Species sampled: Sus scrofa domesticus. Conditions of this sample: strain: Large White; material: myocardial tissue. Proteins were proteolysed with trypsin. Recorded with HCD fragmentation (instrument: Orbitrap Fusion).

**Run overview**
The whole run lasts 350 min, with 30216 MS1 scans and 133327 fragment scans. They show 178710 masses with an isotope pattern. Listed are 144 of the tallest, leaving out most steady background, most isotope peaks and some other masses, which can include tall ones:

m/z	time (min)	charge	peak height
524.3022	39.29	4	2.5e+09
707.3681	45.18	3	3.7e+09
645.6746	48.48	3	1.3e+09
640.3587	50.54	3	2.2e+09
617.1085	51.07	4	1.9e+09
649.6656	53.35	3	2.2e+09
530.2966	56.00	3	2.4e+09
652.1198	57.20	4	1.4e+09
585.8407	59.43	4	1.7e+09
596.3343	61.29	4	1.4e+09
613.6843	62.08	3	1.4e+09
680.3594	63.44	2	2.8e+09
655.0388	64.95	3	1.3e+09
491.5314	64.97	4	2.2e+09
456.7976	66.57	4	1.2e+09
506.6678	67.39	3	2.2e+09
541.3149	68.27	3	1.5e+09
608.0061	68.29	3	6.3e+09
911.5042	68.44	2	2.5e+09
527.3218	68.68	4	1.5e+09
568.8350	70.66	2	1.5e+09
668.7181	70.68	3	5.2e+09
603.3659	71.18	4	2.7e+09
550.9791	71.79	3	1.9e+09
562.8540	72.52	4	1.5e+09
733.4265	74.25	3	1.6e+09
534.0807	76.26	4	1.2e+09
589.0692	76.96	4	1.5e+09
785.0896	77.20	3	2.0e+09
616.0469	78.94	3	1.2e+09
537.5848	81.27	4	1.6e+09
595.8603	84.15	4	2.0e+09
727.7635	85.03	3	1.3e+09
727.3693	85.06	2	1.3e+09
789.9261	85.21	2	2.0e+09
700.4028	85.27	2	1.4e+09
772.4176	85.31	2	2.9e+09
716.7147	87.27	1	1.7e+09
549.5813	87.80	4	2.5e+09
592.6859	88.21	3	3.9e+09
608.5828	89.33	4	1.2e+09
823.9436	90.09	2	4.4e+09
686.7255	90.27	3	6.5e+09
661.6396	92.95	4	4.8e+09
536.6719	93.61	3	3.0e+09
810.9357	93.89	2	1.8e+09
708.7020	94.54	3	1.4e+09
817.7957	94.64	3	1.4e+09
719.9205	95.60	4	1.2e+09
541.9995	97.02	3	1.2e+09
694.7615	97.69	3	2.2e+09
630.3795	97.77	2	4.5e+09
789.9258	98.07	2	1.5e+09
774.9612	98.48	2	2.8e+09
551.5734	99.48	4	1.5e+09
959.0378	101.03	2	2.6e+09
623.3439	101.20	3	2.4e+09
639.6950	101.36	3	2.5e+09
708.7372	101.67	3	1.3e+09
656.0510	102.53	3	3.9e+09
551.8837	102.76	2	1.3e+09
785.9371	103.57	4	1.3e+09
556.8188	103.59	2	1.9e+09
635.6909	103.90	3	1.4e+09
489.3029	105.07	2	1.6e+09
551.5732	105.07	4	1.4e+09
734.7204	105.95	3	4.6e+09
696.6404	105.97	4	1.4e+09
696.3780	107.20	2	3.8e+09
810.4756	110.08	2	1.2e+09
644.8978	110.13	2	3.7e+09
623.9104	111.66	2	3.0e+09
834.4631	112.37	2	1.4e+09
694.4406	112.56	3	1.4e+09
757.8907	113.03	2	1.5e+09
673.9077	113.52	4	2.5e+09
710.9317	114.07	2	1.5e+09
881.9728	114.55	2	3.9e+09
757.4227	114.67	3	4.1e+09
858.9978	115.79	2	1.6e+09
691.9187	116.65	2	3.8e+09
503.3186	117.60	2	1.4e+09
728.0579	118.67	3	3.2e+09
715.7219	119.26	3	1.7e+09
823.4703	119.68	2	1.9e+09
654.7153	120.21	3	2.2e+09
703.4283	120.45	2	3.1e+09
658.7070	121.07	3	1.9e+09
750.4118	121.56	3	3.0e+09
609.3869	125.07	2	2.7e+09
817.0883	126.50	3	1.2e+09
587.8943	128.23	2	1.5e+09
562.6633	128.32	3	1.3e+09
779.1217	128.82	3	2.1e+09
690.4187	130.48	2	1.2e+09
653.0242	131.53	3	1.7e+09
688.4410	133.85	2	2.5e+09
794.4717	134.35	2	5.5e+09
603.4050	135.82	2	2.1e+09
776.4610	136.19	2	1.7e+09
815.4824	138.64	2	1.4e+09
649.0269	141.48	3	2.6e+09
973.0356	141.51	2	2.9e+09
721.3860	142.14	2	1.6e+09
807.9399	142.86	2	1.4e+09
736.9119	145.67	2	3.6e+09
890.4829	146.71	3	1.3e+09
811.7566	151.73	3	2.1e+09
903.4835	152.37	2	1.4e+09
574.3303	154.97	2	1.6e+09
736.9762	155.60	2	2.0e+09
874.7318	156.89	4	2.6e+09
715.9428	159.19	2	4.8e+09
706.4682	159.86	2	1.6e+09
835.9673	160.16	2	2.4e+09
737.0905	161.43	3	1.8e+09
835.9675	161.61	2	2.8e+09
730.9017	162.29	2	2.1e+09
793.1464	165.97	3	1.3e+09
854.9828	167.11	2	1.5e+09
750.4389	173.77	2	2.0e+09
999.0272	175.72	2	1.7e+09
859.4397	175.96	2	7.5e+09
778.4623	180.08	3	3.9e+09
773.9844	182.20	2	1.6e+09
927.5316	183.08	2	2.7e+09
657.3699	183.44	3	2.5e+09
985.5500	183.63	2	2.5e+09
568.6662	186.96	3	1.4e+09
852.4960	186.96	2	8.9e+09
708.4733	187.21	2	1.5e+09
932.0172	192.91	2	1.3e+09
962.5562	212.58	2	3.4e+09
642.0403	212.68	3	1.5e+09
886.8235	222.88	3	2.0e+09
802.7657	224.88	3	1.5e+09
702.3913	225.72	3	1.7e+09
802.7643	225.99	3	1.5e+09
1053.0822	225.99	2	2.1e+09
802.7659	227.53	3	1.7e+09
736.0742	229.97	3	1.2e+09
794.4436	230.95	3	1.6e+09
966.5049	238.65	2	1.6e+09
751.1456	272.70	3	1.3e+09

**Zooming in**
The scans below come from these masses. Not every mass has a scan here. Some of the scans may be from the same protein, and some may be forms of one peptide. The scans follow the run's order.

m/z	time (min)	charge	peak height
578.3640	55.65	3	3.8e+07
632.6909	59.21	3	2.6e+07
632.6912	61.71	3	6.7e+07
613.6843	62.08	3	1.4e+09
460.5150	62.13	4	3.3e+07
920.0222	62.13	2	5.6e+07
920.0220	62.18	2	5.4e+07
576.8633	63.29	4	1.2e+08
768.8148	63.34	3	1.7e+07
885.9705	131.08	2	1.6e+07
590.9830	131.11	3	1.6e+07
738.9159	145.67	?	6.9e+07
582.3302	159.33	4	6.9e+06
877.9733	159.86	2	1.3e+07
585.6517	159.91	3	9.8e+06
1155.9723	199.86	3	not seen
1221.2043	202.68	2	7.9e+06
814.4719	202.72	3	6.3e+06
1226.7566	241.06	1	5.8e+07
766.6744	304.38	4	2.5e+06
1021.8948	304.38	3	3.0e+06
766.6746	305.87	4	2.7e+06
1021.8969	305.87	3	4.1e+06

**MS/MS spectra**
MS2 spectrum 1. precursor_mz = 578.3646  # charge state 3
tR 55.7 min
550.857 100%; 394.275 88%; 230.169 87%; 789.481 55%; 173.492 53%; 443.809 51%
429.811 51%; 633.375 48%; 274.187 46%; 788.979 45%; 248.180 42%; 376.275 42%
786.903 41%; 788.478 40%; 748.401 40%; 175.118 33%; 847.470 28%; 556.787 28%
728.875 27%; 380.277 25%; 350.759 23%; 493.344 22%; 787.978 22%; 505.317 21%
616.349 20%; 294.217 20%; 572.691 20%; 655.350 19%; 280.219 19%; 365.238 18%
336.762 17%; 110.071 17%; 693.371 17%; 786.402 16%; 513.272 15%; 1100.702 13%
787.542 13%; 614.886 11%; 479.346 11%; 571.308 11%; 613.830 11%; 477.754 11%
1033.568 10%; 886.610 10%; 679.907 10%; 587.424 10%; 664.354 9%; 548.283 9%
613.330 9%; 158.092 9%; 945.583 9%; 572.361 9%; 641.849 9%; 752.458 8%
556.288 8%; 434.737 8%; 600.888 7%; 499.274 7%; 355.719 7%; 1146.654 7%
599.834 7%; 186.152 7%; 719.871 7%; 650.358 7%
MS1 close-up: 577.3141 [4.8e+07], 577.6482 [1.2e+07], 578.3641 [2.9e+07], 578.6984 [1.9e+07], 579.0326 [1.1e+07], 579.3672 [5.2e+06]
Identified fragments:
230.169  cleaved tag
294.217  b1++
350.759  b2++
376.275  y1
394.275  b3++
443.809  b4++
493.344  b5++
505.317  y2
550.857  b6++
572.361  prec-H2O+++
572.691  prec-NH3+++
587.424  b1
614.886  b7++
616.349  y3-NH3
633.375  y3
748.401  y4
787.542  b3
847.470  y5
886.610  b4
1033.568  y7
1100.702  b6
1146.654  y8
Likeliest peptide: [TMT6plex]-K[TMT6plex]LSVVDQEK[TMT6plex]
Assignment confidence: very strong

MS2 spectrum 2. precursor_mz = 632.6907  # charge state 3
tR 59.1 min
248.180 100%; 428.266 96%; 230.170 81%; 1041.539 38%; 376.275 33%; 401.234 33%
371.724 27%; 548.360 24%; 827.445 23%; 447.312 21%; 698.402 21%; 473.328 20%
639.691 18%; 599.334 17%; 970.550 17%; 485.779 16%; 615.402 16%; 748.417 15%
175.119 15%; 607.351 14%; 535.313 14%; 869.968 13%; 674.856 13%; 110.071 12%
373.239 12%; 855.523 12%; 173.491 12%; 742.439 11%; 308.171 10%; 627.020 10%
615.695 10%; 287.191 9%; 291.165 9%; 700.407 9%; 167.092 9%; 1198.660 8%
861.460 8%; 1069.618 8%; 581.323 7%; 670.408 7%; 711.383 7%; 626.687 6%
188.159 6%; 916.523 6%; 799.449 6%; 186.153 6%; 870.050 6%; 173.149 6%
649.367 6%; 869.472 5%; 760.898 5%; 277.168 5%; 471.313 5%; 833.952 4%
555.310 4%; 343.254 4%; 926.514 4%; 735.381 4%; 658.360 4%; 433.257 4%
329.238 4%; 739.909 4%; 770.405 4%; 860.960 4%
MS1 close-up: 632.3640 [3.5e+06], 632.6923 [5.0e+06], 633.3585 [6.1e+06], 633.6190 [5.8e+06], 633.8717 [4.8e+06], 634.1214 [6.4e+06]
Identified fragments:
110.071  immonium H
230.170  cleaved tag
287.191  b1
308.171  int LH[Carbamidomethyl]
371.724  y4++
373.239  a2
376.275  y1
401.234  b2
428.266  y5++
447.312  y2
485.779  y6++
535.313  y7++
548.360  y3
581.323  b4-H2O
599.334  b4
626.687  prec-H2O+++
627.020  prec-NH3+++
649.367  y9++
670.408  a5
674.856  b10++
698.402  b5
739.909  y11-NH3++
742.439  y4
748.417  y11++
760.898  b12++
799.449  a6
827.445  b6
855.523  y5
926.514  b7
970.550  y6
1041.539  b8
1069.618  y7
1198.660  y8
Likeliest peptide: [TMT6plex]-GNPTVEVDLH[Carbamidomethyl]TAK[TMT6plex]
Assignment confidence: strong

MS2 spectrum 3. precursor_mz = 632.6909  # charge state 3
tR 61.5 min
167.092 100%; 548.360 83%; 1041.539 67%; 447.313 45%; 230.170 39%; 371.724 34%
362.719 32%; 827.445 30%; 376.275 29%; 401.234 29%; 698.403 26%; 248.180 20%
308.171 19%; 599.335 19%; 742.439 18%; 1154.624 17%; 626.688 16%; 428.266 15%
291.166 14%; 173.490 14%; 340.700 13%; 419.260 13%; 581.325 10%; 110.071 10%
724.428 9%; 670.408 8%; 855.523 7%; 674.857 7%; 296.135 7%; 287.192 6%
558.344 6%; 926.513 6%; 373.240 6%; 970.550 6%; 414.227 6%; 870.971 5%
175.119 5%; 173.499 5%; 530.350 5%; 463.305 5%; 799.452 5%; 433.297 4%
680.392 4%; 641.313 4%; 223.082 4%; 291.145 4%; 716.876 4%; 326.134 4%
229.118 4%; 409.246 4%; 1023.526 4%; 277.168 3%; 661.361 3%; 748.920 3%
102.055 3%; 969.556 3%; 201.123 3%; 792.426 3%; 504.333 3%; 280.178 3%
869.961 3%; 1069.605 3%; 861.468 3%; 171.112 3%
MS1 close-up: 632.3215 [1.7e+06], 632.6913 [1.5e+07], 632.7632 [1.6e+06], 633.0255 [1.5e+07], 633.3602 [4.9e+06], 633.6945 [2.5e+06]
The same precursor as scan 2, but 2 min later. The peaks in common include that scan's y1, y2, y3, y4, y4++, y5, y5++ and y6.
Identified fragments:
102.055  immonium E
110.071  immonium H
201.123  int TV
229.118  int VE
230.170  cleaved tag
280.178  int LH[Carbamidomethyl]-CO
287.192  b1
296.135  int H[Carbamidomethyl]T
308.171  int LH[Carbamidomethyl]
362.719  y4-H2O++
371.724  y4++
373.240  a2
376.275  y1
401.234  b2
419.260  y5-H2O++
428.266  y5++
447.313  y2
530.350  y3-H2O
548.360  y3
581.325  b4-H2O
599.335  b4
626.688  prec-H2O+++
641.313  int PTVEVD
670.408  a5
674.857  b10++
680.392  b5-H2O
698.403  b5
724.428  y4-H2O
742.439  y4
799.452  a6
827.445  b6
855.523  y5
926.513  b7
970.550  y6
1023.526  b8-H2O
1041.539  b8
1154.624  b9
Likeliest peptide: [TMT6plex]-GNPTVEVDLH[Carbamidomethyl]TAK[TMT6plex]
Assignment confidence: strong

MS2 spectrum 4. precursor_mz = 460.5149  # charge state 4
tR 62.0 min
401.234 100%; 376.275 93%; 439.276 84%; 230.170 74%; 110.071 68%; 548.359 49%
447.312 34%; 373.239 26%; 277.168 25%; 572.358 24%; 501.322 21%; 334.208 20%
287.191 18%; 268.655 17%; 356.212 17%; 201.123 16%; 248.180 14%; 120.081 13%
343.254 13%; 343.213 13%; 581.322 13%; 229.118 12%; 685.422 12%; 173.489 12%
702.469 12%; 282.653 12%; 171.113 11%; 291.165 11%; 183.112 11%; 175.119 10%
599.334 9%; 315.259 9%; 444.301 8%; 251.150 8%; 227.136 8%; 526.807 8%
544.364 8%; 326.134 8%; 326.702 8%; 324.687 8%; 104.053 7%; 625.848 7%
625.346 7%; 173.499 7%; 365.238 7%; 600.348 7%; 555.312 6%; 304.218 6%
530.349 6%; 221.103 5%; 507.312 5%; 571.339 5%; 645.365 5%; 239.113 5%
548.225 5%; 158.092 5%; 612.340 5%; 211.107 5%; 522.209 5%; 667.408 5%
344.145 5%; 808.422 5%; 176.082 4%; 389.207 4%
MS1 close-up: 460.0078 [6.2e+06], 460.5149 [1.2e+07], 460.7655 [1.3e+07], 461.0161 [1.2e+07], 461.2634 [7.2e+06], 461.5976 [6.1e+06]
Compared with scan 2, the neutral mass is about 57.02 Da lighter. Recurring here: scan 2's b1, b2, b4, y1, y2 and y3. Moved by the same mass, divided by the ion's charge: scan 2's y4 to 685.422, y4++ to 343.213.
Identified fragments:
110.071  immonium H
183.112  int TV-H2O
201.123  int TV
211.107  int VE-H2O
221.103  int HT-H2O
229.118  int VE
230.170  cleaved tag
239.113  int HT
251.150  int LH
287.191  b1
326.134  int EVD-H2O
334.208  y4-H2O++
343.213  y4++
344.145  int EVD
373.239  a2
376.275  y1
401.234  b2
447.312  y2
530.349  y3-H2O
548.359  y3
571.339  a4
581.322  b4-H2O
599.334  b4
612.340  y9-NH3++
667.408  y4-H2O
685.422  y4
Likeliest peptide: [TMT6plex]-GNPTVEVDLHTAK[TMT6plex]
Assignment confidence: very strong

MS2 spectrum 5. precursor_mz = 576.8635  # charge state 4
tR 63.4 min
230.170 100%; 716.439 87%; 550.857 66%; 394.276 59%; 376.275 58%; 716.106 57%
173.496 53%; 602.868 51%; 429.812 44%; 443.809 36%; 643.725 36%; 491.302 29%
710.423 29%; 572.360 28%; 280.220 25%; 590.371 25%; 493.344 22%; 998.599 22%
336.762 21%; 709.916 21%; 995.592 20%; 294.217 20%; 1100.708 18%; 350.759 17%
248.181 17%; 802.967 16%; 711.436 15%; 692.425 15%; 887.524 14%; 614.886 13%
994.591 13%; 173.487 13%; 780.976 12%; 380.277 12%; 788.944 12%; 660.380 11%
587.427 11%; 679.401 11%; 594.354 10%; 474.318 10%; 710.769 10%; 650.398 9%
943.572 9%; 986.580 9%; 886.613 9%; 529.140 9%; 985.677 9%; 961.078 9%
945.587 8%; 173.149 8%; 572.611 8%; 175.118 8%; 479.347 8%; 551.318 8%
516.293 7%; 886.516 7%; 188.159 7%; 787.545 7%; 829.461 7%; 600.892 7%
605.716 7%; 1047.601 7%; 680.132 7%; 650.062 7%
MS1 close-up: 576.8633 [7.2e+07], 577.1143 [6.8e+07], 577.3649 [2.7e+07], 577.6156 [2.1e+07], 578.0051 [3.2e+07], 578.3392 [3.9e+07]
Against scan 1, this peptide measures about 571.35 Da heavier. The peaks in common include scan 1's b3++, b4, b4++, b5++, b6, b6++, b7++ and y1.
Identified fragments:
230.170  cleaved tag
294.217  b1++
350.759  b2++
376.275  y1
394.276  b3++
443.809  b4++
474.318  y4++
491.302  y2
493.344  b5++
550.857  b6++
572.360  b9+++
572.611  prec-NH3++++
587.427  b1
590.371  y3
594.354  y6-NH3++
602.868  y6++
614.886  b7++
643.725  b11+++
660.380  y7++
679.401  b8++
709.916  y8++
710.423  y8++ 13C
787.545  b3
802.967  y10++
886.613  b4
985.677  b5
1100.708  b6
Likeliest peptide: [TMT6plex]-K[TMT6plex]LSVVDQEK[TMT6plex]VDK[TMT6plex]
Assignment confidence: very strong

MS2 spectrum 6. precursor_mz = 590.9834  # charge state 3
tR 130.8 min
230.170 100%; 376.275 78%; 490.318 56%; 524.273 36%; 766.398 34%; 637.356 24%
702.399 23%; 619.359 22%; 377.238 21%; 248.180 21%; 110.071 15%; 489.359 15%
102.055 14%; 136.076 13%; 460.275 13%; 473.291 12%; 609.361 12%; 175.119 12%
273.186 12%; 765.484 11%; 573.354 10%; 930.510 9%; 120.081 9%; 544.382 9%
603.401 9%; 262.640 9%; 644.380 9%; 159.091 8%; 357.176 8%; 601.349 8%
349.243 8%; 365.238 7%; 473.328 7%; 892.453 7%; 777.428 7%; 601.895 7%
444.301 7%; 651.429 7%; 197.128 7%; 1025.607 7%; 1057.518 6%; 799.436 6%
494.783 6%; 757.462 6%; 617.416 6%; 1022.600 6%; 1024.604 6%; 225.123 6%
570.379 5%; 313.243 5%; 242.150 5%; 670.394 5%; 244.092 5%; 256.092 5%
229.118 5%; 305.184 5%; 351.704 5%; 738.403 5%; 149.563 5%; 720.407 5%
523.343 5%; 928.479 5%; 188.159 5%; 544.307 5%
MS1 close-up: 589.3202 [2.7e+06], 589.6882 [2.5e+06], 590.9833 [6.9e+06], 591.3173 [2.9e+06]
Identified fragments:
102.055  immonium E
120.081  immonium F
229.118  int LD
230.170  cleaved tag
244.092  int EN
349.243  a1
351.704  y4-H2O++
376.275  y1
377.238  b1
460.275  b2-CH4SO
473.291  y2-NH3
490.318  y2
524.273  b2
573.354  b3-CH4SO
601.349  y3-H2O
609.361  a3
619.359  y3
637.356  b3
702.399  y4-H2O
720.407  y4
738.403  a4
766.398  b4
777.428  y5
892.453  y6
930.510  b6-CH4SO
Likeliest peptide: [TMT6plex]-FM[Oxidation]IELDGTENK[TMT6plex]
Assignment confidence: very strong
Apparently also in the isolation window: [TMT6plex]-LTPEEEEILNK[TMT6plex] [z=3] - b2 444.301, y3 603.401, b4 670.394, b5 799.436, b6 928.479, b7 1057.518

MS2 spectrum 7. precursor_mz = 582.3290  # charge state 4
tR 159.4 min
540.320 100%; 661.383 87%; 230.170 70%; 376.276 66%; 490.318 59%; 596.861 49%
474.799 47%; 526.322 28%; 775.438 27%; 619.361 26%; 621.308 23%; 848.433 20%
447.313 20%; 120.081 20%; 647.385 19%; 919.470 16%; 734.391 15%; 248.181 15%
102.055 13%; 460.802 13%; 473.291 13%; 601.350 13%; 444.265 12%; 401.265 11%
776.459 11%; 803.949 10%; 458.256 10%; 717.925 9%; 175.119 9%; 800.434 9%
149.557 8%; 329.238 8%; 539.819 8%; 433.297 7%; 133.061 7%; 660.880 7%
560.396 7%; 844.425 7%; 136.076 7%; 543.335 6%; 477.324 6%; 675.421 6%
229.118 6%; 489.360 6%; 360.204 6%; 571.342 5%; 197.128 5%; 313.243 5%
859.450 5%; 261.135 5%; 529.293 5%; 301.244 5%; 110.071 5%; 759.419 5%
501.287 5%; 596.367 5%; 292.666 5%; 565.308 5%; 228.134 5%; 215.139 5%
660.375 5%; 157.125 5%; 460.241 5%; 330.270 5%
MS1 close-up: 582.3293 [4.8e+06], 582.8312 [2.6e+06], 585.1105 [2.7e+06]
Compared with scan 6, the neutral mass is about 555.36 Da heavier. Shared peaks include that scan's y1, y2 and y3.
Identified fragments:
102.055  immonium E
120.081  immonium F
229.118  int LD
230.170  cleaved tag
301.244  a1
329.238  b1
376.276  y1
401.265  b3++
444.265  b2
473.291  y2-NH3
474.799  b4++
490.318  y2
540.320  b5++
596.861  b6++
601.350  y3-H2O
619.361  y3
661.383  b7++
717.925  b8++
759.419  y5-H2O
775.438  b9++
803.949  b10++
Likeliest peptide: [TMT6plex]-VDK[TMT6plex]FMIELDGTENK[TMT6plex]
Assignment confidence: very strong

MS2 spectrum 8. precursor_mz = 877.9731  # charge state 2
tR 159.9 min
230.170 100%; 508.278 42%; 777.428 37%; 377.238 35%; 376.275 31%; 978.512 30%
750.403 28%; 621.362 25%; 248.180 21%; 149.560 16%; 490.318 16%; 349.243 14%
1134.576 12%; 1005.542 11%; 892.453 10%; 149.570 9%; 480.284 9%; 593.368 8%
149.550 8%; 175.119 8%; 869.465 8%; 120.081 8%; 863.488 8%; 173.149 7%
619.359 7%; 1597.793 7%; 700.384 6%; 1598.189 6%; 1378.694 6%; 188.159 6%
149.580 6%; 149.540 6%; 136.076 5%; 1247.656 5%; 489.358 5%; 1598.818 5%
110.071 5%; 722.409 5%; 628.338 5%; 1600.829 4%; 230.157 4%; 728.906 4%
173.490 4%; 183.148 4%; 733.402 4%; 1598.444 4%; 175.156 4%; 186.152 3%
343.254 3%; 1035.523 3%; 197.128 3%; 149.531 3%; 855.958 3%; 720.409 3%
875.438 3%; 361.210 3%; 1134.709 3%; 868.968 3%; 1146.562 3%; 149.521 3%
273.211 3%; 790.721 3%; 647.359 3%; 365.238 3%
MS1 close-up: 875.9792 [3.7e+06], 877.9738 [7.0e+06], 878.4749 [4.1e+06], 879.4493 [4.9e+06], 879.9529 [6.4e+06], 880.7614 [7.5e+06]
Relative to scan 6, the neutral mass is about 16.00 Da lighter. Recurring here: that scan's b1, y1, y2, y3, y4, y5 and y6. Moved by the same mass: that scan's b2 to 508.278, b3 to 621.362, b4 to 750.403.
Identified fragments:
120.081  immonium F
230.170  cleaved tag
349.243  a1
376.275  y1
377.238  b1
480.284  a2
490.318  y2
508.278  b2
593.368  a3
619.359  y3
621.362  b3
720.409  y4
722.409  a4
750.403  b4
777.428  y5
863.488  b5
868.968  prec-H2O++
869.465  prec-NH3++
875.438  y6-NH3
892.453  y6
978.512  b6
1005.542  y7
1134.576  y8
1247.656  y9
1378.694  y10
Likeliest peptide: [TMT6plex]-FMIELDGTENK[TMT6plex]
Assignment confidence: very strong

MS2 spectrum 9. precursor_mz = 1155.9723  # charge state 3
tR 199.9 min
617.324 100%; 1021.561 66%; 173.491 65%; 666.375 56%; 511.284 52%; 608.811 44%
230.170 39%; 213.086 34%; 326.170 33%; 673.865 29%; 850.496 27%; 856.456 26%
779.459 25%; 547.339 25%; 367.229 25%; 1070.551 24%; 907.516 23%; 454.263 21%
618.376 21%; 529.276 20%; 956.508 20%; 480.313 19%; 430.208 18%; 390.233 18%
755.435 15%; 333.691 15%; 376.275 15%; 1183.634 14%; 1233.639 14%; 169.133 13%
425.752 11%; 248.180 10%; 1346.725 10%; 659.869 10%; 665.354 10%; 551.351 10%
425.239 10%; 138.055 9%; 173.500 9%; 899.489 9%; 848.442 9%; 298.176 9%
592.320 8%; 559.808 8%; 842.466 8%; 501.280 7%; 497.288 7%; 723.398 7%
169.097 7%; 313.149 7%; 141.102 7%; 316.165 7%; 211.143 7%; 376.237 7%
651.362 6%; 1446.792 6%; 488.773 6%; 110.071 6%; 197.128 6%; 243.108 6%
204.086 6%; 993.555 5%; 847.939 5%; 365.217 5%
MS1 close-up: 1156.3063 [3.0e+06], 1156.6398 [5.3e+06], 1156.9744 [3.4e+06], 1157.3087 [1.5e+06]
Identified fragments:
110.071  immonium H
141.102  int PA-CO
169.097  int PA
169.133  int PV-CO
197.128  int PV
211.143  int LP
213.086  int PD
230.170  cleaved tag
243.108  int AGN
316.165  int PAF
326.170  int PDL
333.691  b4++
365.217  int PVPA
367.229  b1
376.275  y1
390.233  b5++
425.239  int PDLV
425.752  b6++
430.208  int PAFN
454.263  b7++
480.313  b2
511.284  b8++
529.276  int PAFNV
547.339  y3
551.351  b3
559.808  b9++
592.320  y10++
608.811  b10-NH3++
617.324  b10++
618.376  y4
665.354  b11-NH3++
666.375  b4
673.865  b11++
723.398  b12++
755.435  y5
779.459  b5
842.466  y6
847.939  y15-NH3++
848.442  y15-NH3++ 13C
850.496  b6
856.456  y15++
899.489  y7
907.516  b7
956.508  y8
1021.561  b8
1070.551  y9
1183.634  y10
1233.639  b10
1346.725  b11
Likeliest peptide: [TMT6plex]-HIADLAGNPDLVLPVPAFNVINGGSHAGNK[TMT6plex]
Assignment confidence: very strong

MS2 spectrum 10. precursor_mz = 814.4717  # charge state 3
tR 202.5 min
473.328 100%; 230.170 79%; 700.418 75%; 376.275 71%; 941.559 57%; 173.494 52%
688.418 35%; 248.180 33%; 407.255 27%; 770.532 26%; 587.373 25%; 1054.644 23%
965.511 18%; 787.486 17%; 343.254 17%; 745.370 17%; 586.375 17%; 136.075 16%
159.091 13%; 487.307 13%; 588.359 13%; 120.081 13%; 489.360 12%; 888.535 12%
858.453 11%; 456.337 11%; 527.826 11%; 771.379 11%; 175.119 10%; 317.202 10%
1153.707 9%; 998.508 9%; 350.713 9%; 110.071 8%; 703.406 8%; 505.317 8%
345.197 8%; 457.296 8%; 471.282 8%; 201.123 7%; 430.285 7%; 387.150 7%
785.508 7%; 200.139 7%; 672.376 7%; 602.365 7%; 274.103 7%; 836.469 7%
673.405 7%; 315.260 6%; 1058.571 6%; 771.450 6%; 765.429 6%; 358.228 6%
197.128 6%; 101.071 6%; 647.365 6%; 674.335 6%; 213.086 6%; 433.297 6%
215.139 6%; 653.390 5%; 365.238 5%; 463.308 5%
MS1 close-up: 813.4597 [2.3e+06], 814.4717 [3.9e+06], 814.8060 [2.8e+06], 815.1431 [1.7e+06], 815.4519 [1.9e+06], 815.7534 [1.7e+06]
Identified fragments:
101.071  immonium Q
197.128  int LT-H2O
201.123  int TV
215.139  int LT
230.170  cleaved tag
315.260  a1
343.254  b1
376.275  y1
387.150  int VGDD
430.285  b2
473.328  y2
487.307  b3
586.375  b4
587.373  y3
688.418  y4
700.418  b5
787.486  y5
888.535  y6
941.559  b7
1054.644  b8
1153.707  b9
Likeliest peptide: [TMT6plex]-LSGVNIQIVGDDLTVTNPK[TMT6plex]
Assignment confidence: very strong

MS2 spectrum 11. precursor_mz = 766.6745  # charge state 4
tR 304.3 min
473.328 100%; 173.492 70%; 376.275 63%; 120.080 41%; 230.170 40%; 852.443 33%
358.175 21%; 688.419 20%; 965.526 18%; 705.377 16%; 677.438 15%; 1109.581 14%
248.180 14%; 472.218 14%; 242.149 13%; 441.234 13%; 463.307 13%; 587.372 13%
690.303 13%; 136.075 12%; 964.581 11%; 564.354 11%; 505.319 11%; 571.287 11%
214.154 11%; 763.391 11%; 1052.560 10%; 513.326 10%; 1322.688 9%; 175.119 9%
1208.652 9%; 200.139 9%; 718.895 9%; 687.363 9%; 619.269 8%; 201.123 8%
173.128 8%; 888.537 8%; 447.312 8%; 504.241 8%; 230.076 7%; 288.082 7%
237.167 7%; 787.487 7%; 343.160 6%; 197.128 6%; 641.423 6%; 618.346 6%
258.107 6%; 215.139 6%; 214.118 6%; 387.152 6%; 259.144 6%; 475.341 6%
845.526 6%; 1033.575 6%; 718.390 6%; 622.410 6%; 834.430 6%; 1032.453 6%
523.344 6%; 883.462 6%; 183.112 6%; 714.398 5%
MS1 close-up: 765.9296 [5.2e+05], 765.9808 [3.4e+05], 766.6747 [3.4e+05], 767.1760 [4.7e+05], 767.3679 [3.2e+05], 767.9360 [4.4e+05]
Against scan 10, this peptide measures about 622.28 Da heavier. Shared peaks include that scan's y1, y2, y3, y4, y5 and y6. Moved by the same mass: scan 10's b1 to 965.526 (b6 here), b2 to 1052.560 (b7 here), b3 to 1109.581 (b8 here), b4 to 1208.652 (b9 here), b5 to 1322.688 (b10 here).
Identified fragments:
120.080  immonium F
173.128  int LS-CO
183.112  int LS-H2O
197.128  int LT-H2O
201.123  int LS
214.118  int VN
214.154  int IQ-CO
215.139  int LT
230.170  cleaved tag
237.167  y2++
242.149  int IQ
288.082  int GDD
376.275  y1
387.152  int VGDD
473.328  y2
587.372  y3
618.346  b3
687.363  b4-H2O
688.419  y4
705.377  b4
787.487  y5
834.430  b5-H2O
852.443  b5
888.537  y6
965.526  b6
1052.560  b7
1109.581  b8
1208.652  b9
1322.688  b10
Likeliest peptide: [TMT6plex]-TWTSFLSGVNIQIVGDDLTVTNPK[TMT6plex]
Assignment confidence: very strong

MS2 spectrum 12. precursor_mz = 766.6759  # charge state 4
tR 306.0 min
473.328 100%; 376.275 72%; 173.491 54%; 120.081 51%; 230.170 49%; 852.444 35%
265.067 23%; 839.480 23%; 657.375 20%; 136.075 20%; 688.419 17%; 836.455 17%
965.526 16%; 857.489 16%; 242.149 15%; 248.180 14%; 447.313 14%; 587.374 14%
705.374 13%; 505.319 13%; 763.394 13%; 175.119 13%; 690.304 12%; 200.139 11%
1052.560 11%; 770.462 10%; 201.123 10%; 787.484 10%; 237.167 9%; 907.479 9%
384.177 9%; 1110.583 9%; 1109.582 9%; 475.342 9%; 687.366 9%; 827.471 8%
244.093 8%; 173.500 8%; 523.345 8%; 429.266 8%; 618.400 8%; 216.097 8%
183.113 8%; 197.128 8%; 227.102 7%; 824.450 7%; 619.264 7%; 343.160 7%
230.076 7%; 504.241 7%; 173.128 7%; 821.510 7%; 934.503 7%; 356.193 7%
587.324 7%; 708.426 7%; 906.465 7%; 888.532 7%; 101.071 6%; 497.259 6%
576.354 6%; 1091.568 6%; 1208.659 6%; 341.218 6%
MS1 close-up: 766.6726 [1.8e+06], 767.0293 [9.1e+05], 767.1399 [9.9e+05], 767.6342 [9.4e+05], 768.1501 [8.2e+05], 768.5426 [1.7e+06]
The same precursor as scan 11, but 2 min later. Shared peaks include that scan's b9, y1, y2, y2++, y3, y4, y5 and y6.
Identified fragments:
101.071  immonium Q
120.081  immonium F
173.128  int LS-CO
183.113  int LS-H2O
201.123  int LS
216.097  int TN
230.170  cleaved tag
237.167  y2++
242.149  int IQ
341.218  int QIV
356.193  int NIQ
376.275  y1
473.328  y2
587.374  y3
687.366  b4-H2O
688.419  y4
705.374  b4
770.462  y5-NH3
787.484  y5
824.450  a5
852.444  b5
888.532  y6
965.526  b6
1052.560  b7
1091.568  b8-H2O
1109.582  b8
1110.583  b8 13C
1208.659  b9
Likeliest peptide: [TMT6plex]-TWTSFLSGVNIQIVGDDLTVTNPK[TMT6plex]
Assignment confidence: very strong

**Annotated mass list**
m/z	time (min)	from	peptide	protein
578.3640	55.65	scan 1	[TMT6plex]-K[TMT6plex]LSVVDQEK[TMT6plex]	ENO3
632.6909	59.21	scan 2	[TMT6plex]-GNPTVEVDLH[Carbamidomethyl]TAK[TMT6plex]	ENO3
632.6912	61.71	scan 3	[TMT6plex]-GNPTVEVDLH[Carbamidomethyl]TAK[TMT6plex]	ENO3
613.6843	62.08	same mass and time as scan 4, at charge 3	[TMT6plex]-GNPTVEVDLHTAK[TMT6plex]	ENO3
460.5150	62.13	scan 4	[TMT6plex]-GNPTVEVDLHTAK[TMT6plex]	ENO3
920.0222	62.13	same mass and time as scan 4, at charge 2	[TMT6plex]-GNPTVEVDLHTAK[TMT6plex]	ENO3
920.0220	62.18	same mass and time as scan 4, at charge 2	[TMT6plex]-GNPTVEVDLHTAK[TMT6plex]	ENO3
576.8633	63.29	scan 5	[TMT6plex]-K[TMT6plex]LSVVDQEK[TMT6plex]VDK[TMT6plex]	ENO3
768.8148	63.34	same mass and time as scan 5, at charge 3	[TMT6plex]-K[TMT6plex]LSVVDQEK[TMT6plex]VDK[TMT6plex]	ENO3
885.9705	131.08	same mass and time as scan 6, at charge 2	[TMT6plex]-FM[Oxidation]IELDGTENK[TMT6plex]	ENO3
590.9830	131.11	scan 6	[TMT6plex]-FM[Oxidation]IELDGTENK[TMT6plex]	ENO3
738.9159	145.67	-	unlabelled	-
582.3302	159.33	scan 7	[TMT6plex]-VDK[TMT6plex]FMIELDGTENK[TMT6plex]	ENO3
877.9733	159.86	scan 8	[TMT6plex]-FMIELDGTENK[TMT6plex]	ENO3
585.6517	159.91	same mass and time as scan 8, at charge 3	[TMT6plex]-FMIELDGTENK[TMT6plex]	ENO3
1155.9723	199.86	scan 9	[TMT6plex]-HIADLAGNPDLVLPVPAFNVINGGSHAGNK[TMT6plex]	ENO3
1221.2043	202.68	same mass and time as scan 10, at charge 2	[TMT6plex]-LSGVNIQIVGDDLTVTNPK[TMT6plex]	a variant or close relative of ENO3
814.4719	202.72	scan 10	[TMT6plex]-LSGVNIQIVGDDLTVTNPK[TMT6plex]	a variant or close relative of ENO3
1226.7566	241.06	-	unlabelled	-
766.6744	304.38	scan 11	[TMT6plex]-TWTSFLSGVNIQIVGDDLTVTNPK[TMT6plex]	a variant or close relative of ENO3
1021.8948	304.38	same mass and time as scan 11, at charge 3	[TMT6plex]-TWTSFLSGVNIQIVGDDLTVTNPK[TMT6plex]	a variant or close relative of ENO3
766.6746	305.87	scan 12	[TMT6plex]-TWTSFLSGVNIQIVGDDLTVTNPK[TMT6plex]	a variant or close relative of ENO3
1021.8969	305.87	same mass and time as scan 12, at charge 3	[TMT6plex]-TWTSFLSGVNIQIVGDDLTVTNPK[TMT6plex]	a variant or close relative of ENO3

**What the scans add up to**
- Scans 1, 2, 3, 4, 5, 6, 7, 8, 9, 10, 11 and 12: 8 peptides of Beta-enolase (ENO3, Q1KYT0) or of its close relatives.